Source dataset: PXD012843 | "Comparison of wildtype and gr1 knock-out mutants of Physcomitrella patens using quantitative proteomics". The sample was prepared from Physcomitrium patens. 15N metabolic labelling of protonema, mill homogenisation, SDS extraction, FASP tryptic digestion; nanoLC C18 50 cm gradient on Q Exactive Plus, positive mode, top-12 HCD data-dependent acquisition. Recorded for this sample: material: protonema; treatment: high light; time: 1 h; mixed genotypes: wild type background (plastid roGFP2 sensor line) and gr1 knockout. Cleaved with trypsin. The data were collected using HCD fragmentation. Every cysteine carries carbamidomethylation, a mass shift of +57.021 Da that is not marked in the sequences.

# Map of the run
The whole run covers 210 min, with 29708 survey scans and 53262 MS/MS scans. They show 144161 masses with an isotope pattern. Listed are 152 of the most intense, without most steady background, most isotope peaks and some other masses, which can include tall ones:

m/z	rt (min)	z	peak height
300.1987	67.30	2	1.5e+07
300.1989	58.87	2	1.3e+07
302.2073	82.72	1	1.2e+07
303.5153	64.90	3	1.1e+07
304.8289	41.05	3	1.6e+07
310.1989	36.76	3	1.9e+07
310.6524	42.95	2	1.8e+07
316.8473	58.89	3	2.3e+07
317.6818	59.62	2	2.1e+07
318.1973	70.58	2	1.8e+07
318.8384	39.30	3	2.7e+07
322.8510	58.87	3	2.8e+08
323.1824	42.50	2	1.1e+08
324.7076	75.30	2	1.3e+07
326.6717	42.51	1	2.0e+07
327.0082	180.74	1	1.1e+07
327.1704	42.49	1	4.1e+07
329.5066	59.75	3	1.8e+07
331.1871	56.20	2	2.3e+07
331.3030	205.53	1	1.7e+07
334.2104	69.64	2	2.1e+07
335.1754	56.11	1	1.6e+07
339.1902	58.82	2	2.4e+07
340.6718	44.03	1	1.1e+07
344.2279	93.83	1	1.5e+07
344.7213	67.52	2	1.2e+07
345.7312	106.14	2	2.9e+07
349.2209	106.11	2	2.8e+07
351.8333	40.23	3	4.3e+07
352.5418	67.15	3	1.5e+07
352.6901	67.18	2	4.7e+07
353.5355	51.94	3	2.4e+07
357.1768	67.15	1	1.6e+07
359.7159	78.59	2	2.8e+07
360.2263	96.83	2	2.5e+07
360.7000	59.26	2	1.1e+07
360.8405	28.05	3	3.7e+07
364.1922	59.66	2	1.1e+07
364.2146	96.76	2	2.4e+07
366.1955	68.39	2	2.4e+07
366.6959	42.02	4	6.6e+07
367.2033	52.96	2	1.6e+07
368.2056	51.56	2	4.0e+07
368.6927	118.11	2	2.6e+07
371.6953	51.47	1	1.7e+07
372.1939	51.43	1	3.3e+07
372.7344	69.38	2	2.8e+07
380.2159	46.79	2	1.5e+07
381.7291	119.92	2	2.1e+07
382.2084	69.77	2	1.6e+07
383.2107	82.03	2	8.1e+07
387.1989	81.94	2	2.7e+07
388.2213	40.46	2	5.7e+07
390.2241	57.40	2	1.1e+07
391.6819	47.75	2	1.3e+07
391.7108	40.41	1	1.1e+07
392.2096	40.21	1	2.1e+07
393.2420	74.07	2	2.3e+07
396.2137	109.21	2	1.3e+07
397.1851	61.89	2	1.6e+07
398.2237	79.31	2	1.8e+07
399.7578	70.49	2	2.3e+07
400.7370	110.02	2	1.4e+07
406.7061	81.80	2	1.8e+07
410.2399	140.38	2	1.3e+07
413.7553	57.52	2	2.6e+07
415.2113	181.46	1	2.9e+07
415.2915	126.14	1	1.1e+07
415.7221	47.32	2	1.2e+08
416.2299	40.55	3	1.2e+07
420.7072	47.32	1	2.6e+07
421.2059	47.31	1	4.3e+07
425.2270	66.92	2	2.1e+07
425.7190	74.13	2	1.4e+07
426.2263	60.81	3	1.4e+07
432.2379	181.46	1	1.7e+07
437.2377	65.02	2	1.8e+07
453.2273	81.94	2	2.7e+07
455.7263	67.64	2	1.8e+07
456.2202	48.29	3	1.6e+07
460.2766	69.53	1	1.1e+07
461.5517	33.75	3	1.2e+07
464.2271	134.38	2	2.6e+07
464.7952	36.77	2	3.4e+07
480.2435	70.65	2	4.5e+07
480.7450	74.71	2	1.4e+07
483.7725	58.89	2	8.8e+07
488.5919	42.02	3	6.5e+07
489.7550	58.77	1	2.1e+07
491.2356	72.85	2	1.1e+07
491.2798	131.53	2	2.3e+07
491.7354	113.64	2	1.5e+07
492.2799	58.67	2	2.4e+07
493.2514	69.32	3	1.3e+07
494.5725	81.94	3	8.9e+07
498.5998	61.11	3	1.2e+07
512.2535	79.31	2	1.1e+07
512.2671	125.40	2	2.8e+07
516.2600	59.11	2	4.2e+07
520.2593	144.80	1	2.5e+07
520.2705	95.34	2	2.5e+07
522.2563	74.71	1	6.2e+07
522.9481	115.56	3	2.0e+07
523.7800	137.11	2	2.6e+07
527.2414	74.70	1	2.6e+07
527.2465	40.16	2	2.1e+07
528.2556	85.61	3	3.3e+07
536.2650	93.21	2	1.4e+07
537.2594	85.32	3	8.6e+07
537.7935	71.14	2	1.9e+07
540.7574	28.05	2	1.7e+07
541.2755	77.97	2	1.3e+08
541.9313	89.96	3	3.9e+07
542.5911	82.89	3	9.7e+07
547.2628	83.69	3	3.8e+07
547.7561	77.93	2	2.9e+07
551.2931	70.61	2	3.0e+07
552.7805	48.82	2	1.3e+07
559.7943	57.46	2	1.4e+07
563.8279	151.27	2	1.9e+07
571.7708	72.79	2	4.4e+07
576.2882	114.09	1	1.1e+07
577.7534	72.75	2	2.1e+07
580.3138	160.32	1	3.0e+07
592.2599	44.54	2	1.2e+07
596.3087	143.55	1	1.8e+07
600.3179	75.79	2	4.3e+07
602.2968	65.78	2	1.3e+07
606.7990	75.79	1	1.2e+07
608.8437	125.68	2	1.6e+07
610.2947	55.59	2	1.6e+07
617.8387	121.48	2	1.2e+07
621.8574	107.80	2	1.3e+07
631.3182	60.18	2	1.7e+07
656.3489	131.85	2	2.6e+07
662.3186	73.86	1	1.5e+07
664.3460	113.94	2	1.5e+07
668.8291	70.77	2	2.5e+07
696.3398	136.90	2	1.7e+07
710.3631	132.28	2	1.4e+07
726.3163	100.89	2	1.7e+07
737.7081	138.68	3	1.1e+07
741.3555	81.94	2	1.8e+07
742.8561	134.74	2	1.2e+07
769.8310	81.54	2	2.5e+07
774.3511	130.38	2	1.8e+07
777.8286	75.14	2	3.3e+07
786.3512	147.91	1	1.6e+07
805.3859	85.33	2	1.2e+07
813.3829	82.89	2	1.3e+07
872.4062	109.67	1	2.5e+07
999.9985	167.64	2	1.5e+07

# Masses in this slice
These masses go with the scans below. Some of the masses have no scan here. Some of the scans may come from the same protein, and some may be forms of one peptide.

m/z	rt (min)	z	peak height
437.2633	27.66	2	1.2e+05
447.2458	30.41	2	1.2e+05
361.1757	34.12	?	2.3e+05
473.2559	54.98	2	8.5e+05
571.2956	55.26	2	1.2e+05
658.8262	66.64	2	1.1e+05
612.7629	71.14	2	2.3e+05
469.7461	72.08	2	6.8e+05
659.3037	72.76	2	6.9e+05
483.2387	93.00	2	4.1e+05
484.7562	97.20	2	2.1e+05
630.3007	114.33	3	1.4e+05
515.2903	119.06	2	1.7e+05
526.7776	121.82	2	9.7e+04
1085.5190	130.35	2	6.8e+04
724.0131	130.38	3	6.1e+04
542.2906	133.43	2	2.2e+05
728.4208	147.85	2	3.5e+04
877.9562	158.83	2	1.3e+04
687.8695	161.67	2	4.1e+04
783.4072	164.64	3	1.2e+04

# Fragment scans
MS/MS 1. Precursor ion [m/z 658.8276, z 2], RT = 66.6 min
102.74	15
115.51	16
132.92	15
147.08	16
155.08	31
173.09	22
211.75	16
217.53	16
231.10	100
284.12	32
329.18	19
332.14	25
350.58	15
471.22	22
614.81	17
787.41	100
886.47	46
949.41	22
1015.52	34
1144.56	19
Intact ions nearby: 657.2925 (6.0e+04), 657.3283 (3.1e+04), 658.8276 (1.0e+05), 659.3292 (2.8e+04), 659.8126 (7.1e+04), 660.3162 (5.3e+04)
Leading candidate: ATEEVGQEALNR
Conf.: 90%
Source protein: protein-serine/threonine phosphatase (LOC112292775, A0A2K1L0A9)
Assigned peaks:
787.41	y7
231.10	int(TE)
886.47	y8
1015.52	y9
284.12	b3-H2O
155.08	b2-H2O
173.09	b2
1144.56	y10

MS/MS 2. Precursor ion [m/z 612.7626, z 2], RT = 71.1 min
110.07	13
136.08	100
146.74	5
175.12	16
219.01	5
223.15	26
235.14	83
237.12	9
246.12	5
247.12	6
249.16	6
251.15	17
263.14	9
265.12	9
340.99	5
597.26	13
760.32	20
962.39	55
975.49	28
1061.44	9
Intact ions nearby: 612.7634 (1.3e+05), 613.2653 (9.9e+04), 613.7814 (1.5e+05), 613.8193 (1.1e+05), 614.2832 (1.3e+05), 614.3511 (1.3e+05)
Leading candidate: YVSDYGYSDR
Conf.: 99%
Source protein: Flavodoxin-like domain-containing protein (LOC112284006, A9RQ00)
Assigned peaks:
136.08	imm. Y
235.14	a2
962.39	y8
760.32	y6
175.12	y1
597.26	y5
1061.44	y9
263.14	b2

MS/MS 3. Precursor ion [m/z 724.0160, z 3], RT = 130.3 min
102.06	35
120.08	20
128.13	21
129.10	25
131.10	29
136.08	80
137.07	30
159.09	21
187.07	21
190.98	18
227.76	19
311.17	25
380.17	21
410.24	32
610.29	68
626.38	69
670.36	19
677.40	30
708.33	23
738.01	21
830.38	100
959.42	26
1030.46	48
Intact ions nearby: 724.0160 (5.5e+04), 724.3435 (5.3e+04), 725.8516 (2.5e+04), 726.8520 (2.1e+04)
Leading candidate: APAAVAPVYGGGEAEGYSNFSR
Conf.: 90%
Source protein: CCHC-type domain-containing protein (LOC112278274, A0A7I4D283)
Assigned peaks:
830.38	y7
136.08	imm. Y
610.29	y5
1030.46	y9
102.06	imm. E
410.24	b5
677.40	b8
959.42	y8
311.17	b4
187.07	int(GE)
120.08	imm. F

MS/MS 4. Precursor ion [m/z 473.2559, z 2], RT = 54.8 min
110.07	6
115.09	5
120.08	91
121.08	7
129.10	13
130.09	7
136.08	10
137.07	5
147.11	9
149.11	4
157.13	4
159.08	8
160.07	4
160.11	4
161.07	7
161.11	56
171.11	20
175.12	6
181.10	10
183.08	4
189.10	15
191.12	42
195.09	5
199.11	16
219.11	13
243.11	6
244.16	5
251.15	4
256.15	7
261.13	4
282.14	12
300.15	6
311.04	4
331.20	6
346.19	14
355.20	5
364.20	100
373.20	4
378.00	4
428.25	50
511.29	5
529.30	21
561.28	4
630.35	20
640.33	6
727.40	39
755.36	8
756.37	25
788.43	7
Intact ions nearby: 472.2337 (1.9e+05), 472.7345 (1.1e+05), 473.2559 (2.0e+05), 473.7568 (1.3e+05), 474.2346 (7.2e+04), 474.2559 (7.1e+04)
Leading candidate: FAPTTPPSK
Conf.: 99%
Source protein: Glutathione peroxidase (LOC112294686, A9SNN4)
Assigned peaks:
364.20	y7^2
120.08	imm. F
428.25	y4
191.12	a2
727.40	y7
529.30	y5
171.11	int(PT-CO)
630.35	y6
199.11	int(PT)
129.10	y1-H2O
219.11	b2
282.14	int(PPS)
181.10	int(PT-H2O)
147.11	y1
130.09	y1-NH3
256.15	y5-H2O^2
331.20	y3
300.15	int(PTT)
355.20	y7-H2O^2
511.29	y5-H2O

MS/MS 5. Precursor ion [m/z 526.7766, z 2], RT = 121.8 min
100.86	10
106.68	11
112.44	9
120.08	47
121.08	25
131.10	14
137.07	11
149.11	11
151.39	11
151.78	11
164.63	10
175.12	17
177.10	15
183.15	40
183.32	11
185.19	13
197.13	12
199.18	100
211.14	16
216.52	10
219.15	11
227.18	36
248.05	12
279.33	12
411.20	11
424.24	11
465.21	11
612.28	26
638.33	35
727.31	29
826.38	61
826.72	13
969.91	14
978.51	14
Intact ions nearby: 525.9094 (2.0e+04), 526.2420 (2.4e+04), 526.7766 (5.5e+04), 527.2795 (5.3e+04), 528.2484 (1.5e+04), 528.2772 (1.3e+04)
Leading candidate: LIVDFGCTK
Conf.: 90%
Source protein: Tryptophan--tRNA ligase, cytoplasmic (LOC112273755, A0A2K1L373)
Assigned peaks:
199.18	a2
826.38	y7
120.08	imm. F
227.18	b2
727.31	y6
612.28	y5
465.21	y4

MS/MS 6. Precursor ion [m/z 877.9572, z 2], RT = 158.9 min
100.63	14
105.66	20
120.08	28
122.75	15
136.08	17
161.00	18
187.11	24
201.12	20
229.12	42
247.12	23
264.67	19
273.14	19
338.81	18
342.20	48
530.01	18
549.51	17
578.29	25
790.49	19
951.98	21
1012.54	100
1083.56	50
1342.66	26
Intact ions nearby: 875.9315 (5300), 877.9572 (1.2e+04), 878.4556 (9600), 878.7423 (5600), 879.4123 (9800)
Leading candidate: DLLACVAPPLTENDVK
Conf.: 90%
Source protein: a variant or close relative of Transmembrane 9 superfamily member (LOC112278042, A0A2K1ICI6)
Assigned peaks:
1012.54	y9
1083.56	y10
342.20	b3
229.12	b2
1342.66	y12
201.12	a2

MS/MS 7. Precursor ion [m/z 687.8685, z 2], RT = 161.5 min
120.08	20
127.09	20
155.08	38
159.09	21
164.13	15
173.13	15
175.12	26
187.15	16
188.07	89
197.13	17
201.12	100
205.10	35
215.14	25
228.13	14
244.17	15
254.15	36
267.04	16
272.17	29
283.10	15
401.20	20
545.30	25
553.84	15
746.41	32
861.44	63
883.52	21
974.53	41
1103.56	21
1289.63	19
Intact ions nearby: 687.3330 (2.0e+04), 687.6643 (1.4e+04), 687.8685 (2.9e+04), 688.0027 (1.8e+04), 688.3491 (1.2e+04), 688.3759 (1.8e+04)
Leading candidate: GTLEIDDFVIPR
Conf.: 90%
Source protein: Gfo/Idh/MocA-like oxidoreductase N-terminal domain-containing protein (LOC112284113, A9TAR5)
Assigned peaks:
861.44	y7
974.53	y8
254.15	b3-H2O
746.41	y6
272.17	y2
175.12	y1
1103.56	b10
401.20	b4
120.08	imm. F
244.17	a3

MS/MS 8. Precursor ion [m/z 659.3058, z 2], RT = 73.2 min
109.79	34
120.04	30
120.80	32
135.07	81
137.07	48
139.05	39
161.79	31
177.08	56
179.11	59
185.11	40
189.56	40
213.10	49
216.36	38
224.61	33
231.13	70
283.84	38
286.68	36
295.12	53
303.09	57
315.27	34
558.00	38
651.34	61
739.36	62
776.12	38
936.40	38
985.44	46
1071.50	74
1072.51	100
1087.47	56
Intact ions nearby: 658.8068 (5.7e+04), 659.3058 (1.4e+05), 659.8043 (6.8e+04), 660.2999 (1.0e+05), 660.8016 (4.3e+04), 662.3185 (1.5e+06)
Leading candidate: unidentified

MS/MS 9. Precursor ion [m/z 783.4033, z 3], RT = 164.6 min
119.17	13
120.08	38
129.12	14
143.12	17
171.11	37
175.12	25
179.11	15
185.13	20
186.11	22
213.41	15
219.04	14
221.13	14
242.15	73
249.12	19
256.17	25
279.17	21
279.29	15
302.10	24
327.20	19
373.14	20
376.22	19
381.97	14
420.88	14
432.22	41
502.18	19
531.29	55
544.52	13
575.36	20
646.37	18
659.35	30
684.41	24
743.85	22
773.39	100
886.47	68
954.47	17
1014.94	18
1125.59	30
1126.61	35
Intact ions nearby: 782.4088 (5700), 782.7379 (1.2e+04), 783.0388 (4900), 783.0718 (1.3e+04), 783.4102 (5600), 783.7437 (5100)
Leading candidate: GLAITFVASPSDSDVLNQVQER isolated at M+2
Conf.: 90%
Source protein: RNA helicase (LOC112288679, A9SV98)
Assigned peaks:
773.39	y6
242.15	b3
886.47	y7
531.29	y4
432.22	y3
120.08	imm. F
171.11	b2
659.35	y5
175.12	y1
684.41	b7-H2O
743.85	y13^2
185.13	int(LA)
502.18	int(PSDSD)
249.12	int(TF)
327.20	int(VLN)
143.12	a2
221.13	int(TF-CO)

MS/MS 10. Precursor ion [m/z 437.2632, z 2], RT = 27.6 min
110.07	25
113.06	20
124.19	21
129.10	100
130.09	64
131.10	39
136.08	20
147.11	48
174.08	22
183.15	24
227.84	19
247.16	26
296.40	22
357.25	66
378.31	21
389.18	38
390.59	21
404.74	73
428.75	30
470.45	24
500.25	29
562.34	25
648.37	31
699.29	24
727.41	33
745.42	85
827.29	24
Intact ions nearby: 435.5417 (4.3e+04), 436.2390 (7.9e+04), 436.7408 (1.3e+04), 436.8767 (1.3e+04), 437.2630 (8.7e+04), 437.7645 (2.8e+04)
Leading candidate: KPYQPIK
Conf.: 98%
Source protein: Transmembrane 9 superfamily member (LOC112278042, A0A2K1ICI6)
Assigned peaks:
129.10	y1-H2O
745.42	y6
357.25	y3
130.09	y1-NH3
147.11	y1
727.41	b6
648.37	y5
428.75	precursor-NH3^2
500.25	b4-NH3
136.08	imm. Y

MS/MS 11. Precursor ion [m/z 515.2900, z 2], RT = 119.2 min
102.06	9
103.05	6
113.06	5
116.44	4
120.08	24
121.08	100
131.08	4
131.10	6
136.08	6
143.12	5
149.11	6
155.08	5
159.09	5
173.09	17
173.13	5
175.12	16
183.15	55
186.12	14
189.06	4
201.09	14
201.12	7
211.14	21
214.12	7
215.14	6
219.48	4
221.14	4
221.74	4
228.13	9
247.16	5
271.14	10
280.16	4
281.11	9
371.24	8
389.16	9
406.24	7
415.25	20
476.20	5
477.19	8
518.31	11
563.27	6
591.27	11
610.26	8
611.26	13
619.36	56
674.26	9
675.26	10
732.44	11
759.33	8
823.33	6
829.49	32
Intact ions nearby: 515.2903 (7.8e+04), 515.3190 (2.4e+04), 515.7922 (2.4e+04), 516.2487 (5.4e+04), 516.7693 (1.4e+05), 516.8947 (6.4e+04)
Leading candidate: AEPITFPVR
Conf.: 99%
Source protein: Transmembrane 9 superfamily member (LOC112278042, A0A2K1ICI6)
Assigned peaks:
619.36	y5
829.49	y7
120.08	imm. F
415.25	y7^2
173.09	a2
175.12	y1
201.09	b2
518.31	y4
732.44	y6
102.06	imm. E
371.24	y3
406.24	y7-H2O^2

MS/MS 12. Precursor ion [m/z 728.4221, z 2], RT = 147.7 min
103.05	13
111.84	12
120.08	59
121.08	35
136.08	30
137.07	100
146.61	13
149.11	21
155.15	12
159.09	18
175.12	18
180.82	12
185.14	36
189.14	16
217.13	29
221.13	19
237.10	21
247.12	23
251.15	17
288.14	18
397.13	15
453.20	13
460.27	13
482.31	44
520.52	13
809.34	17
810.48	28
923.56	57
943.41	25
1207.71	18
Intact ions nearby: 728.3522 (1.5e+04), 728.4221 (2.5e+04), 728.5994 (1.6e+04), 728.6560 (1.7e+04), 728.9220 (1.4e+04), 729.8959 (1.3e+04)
Leading candidate: FTGAGVITNLPPIR
Conf.: 90%
Source protein: Flavodoxin-like domain-containing protein (LOC112284006, A9RQ00)
Assigned peaks:
120.08	imm. F
923.56	y8
482.31	y4
810.48	y7
221.13	a2
1207.71	y12
175.12	y1
288.14	b3-H2O

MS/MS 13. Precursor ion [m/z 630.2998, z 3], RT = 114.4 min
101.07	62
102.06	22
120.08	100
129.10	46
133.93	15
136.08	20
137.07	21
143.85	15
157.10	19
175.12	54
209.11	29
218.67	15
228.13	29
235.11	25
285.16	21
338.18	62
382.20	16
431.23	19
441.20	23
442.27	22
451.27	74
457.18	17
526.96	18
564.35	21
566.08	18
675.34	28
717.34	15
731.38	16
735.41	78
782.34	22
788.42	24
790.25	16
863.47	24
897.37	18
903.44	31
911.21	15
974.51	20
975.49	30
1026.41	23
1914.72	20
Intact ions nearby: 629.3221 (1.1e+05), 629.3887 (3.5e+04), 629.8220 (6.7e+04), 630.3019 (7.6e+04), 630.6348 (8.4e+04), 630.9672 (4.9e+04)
Leading candidate: FDGHPEVDEQGNILYR
Conf.: 99%
Source protein: Iron-sulfur cluster biosynthesis family protein (PHYPA_028480, A0A2K1IF29)
Assigned peaks:
120.08	imm. F
735.41	y6
451.27	y3
338.18	y2
101.07	imm. Q
175.12	y1
975.49	y8-NH3
228.13	int(NI)
235.11	a2
863.47	y7
1026.41	b9
441.20	int(PEVD)
102.06	imm. E
782.34	b7
564.35	y4
285.16	int(GNI)
136.08	imm. Y
974.51	y8-H2O
897.37	b8
457.18	b4

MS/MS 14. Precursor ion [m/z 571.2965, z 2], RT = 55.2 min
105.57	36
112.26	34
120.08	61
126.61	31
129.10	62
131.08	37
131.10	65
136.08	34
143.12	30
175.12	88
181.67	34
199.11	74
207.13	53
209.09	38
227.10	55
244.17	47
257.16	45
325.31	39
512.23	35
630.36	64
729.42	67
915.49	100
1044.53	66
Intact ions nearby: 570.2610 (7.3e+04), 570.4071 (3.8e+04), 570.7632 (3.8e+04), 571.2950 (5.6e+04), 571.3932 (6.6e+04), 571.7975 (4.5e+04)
Leading candidate: PEGEVVASPTR
Conf.: 99%
Source protein: Tryptophan--tRNA ligase, cytoplasmic (LOC112273755, A0A2K1L373)
Assigned peaks:
915.49	y9
175.12	y1
199.11	a2
729.42	y7
1044.53	y10
630.36	y6
227.10	b2
512.23	b5

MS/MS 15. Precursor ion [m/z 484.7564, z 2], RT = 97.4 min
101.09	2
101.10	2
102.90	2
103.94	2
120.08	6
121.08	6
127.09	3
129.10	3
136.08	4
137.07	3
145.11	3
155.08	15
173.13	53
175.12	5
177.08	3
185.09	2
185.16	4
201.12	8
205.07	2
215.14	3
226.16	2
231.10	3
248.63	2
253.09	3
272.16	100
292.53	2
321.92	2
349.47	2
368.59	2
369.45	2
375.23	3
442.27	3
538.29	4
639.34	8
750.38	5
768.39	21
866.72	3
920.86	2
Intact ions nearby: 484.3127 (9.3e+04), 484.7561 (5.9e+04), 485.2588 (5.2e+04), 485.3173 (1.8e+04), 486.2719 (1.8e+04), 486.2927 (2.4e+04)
Leading candidate: SIETYLSR
Conf.: 99%
Source protein: Glutathione peroxidase (LOC112294686, A9SNN4)
Assigned peaks:
173.13	a2
768.39	y6
201.12	b2
639.34	y5
750.38	y6-H2O
175.12	y1
538.29	y4
136.08	imm. Y
375.23	y3

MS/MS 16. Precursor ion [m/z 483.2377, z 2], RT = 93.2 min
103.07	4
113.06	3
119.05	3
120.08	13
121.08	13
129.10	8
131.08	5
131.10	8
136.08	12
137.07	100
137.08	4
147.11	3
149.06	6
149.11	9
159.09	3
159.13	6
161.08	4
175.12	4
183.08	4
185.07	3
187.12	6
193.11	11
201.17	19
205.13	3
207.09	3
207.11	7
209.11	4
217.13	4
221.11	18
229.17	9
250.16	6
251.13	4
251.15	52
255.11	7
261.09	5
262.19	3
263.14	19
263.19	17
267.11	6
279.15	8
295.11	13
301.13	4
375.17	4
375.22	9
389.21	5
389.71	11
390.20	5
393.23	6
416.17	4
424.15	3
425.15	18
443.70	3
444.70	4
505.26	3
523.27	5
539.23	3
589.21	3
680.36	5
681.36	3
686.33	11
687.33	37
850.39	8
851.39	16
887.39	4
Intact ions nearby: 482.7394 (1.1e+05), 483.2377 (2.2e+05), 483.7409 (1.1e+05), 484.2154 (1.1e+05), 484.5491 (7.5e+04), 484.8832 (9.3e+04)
Leading candidate: not identified

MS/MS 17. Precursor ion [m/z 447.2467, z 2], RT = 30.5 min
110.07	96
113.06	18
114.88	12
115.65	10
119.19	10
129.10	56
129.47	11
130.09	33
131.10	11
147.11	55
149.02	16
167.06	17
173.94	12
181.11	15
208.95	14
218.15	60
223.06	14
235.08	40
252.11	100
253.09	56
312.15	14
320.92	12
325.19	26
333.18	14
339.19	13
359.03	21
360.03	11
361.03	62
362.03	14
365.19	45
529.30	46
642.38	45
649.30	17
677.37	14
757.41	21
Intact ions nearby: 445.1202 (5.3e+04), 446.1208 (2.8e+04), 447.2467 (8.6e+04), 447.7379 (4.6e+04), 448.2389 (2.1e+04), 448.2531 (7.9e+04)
Leading candidate: NHIPVDAK
Conf.: 99%
Source protein: Gfo/Idh/MocA-like oxidoreductase N-terminal domain-containing protein (LOC112284113, A9TAR5)
Assigned peaks:
252.11	b2
110.07	imm. H
218.15	y2
129.10	y1-H2O
147.11	y1
529.30	y5
365.19	b3
642.38	y6
235.08	b2-NH3
130.09	y1-NH3
333.18	y3
312.15	int(PVD)

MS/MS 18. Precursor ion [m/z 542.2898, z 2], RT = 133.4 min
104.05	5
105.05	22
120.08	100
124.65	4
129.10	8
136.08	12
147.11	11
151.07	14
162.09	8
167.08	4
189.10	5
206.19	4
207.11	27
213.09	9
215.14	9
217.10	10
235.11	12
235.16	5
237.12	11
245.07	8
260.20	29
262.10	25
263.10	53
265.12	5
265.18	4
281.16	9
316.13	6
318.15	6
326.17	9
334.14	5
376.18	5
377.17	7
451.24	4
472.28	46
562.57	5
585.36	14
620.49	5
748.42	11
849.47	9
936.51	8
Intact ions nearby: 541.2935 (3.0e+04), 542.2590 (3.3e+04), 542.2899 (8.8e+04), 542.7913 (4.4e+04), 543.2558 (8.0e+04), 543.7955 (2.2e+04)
Leading candidate: FSTYLPDIK
Conf.: 99%
Source protein: RNA helicase (LOC112288679, A9SV98)
Assigned peaks:
120.08	imm. F
472.28	y4
260.20	y2
207.11	a2
585.36	y5
235.11	b2
136.08	imm. Y
147.11	y1
237.12	int(TY-CO)
748.42	y6
217.10	b2-H2O
213.09	int(PD)
849.47	y7
326.17	int(LPD)
129.10	y1-H2O
936.51	y8
318.15	b3-H2O
265.12	int(TY)

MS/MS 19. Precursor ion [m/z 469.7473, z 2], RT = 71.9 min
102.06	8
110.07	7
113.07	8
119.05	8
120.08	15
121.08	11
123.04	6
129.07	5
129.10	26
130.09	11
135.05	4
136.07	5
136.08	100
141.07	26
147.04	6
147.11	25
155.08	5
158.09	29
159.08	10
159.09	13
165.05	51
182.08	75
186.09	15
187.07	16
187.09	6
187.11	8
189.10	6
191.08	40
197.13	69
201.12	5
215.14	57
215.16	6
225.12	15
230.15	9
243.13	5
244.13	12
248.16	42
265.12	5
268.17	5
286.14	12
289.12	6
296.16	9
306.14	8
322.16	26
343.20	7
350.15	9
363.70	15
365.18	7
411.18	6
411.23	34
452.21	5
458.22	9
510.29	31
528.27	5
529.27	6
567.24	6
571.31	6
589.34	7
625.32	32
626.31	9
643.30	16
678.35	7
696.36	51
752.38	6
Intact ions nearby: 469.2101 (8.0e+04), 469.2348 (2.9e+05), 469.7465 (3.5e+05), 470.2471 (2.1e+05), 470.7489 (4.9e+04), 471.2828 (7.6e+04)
Leading candidate: ELADVYTK
Conf.: 99%
Source protein: Glutathione peroxidase (LOC112294686, A9SNN4)
Assigned peaks:
136.08	imm. Y
215.14	a2
696.36	y6
248.16	y2
411.23	y3
625.32	y5
510.29	y4
129.10	y1-H2O
147.11	y1
225.12	b2-H2O
286.14	int(ADV)
130.09	y1-NH3
230.15	y2-H2O
296.16	b3-H2O
102.06	a1
678.35	y6-H2O
528.27	b5
243.13	b2

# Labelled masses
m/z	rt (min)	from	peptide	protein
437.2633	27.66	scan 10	KPYQPIK	Transmembrane 9 superfamily member (A0A2K1ICI6)
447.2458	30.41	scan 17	NHIPVDAK	Gfo/Idh/MocA-like oxidoreductase N-terminal domain-containing protein (A9TAR5)
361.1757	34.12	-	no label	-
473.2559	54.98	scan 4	FAPTTPPSK	Glutathione peroxidase (A9SNN4)
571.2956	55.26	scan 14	PEGEVVASPTR	Tryptophan--tRNA ligase, cytoplasmic (A0A2K1L373)
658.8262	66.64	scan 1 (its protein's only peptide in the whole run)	ATEEVGQEALNR	protein-serine/threonine phosphatase (A0A2K1L0A9) (rests on one peptide)
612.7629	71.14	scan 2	YVSDYGYSDR	Flavodoxin-like domain-containing protein (A9RQ00)
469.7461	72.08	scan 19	ELADVYTK	Glutathione peroxidase (A9SNN4)
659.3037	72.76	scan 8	no label	-
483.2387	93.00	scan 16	no label	-
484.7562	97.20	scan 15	SIETYLSR	Glutathione peroxidase (A9SNN4)
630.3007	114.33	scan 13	FDGHPEVDEQGNILYR	Iron-sulfur cluster biosynthesis family protein (A0A2K1IF29)
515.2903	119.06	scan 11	AEPITFPVR	Transmembrane 9 superfamily member (A0A2K1ICI6)
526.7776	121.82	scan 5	LIVDFGCTK	Tryptophan--tRNA ligase, cytoplasmic (A0A2K1L373)
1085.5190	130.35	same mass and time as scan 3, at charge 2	APAAVAPVYGGGEAEGYSNFSR	CCHC-type domain-containing protein (A0A7I4D283)
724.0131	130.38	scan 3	APAAVAPVYGGGEAEGYSNFSR	CCHC-type domain-containing protein (A0A7I4D283)
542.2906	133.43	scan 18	FSTYLPDIK	RNA helicase (A9SV98)
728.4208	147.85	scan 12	FTGAGVITNLPPIR	Flavodoxin-like domain-containing protein (A9RQ00)
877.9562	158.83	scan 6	DLLACVAPPLTENDVK	a variant or close relative of Transmembrane 9 superfamily member (A0A2K1ICI6)
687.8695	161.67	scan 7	GTLEIDDFVIPR	Gfo/Idh/MocA-like oxidoreductase N-terminal domain-containing protein (A9TAR5)
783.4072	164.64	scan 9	GLAITFVASPSDSDVLNQVQER isolated at M+2	RNA helicase (A9SV98)

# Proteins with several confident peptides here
- Scans 2 and 12: 2 peptides of Flavodoxin-like domain-containing protein (LOC112284006, A9RQ00). These scans cover residues 344-353 and 440-453 of its 647 residues.
- Scans 4, 15 and 19: 3 peptides of Glutathione peroxidase (LOC112294686, A9SNN4). These scans cover residues 52-59, 151-159 and 163-170 of its 170 residues.
- Scans 5 and 14: 2 peptides of Tryptophan--tRNA ligase, cytoplasmic (LOC112273755, A0A2K1L373). These scans cover residues 2-12 and 46-54 of its 414 residues.
- Scans 6, 10 and 11: 3 peptides of Transmembrane 9 superfamily member (LOC112278042, A0A2K1ICI6) or of its close relatives.
- Scans 7 and 17: 2 peptides of Gfo/Idh/MocA-like oxidoreductase N-terminal domain-containing protein (LOC112284113, A9TAR5). These scans cover residues 48-55 and 256-267 of its 357 residues.
- Scans 9 and 18: 2 peptides of RNA helicase (LOC112288679, A9SV98). These scans cover residues 135-143 and 384-405 of its 425 residues.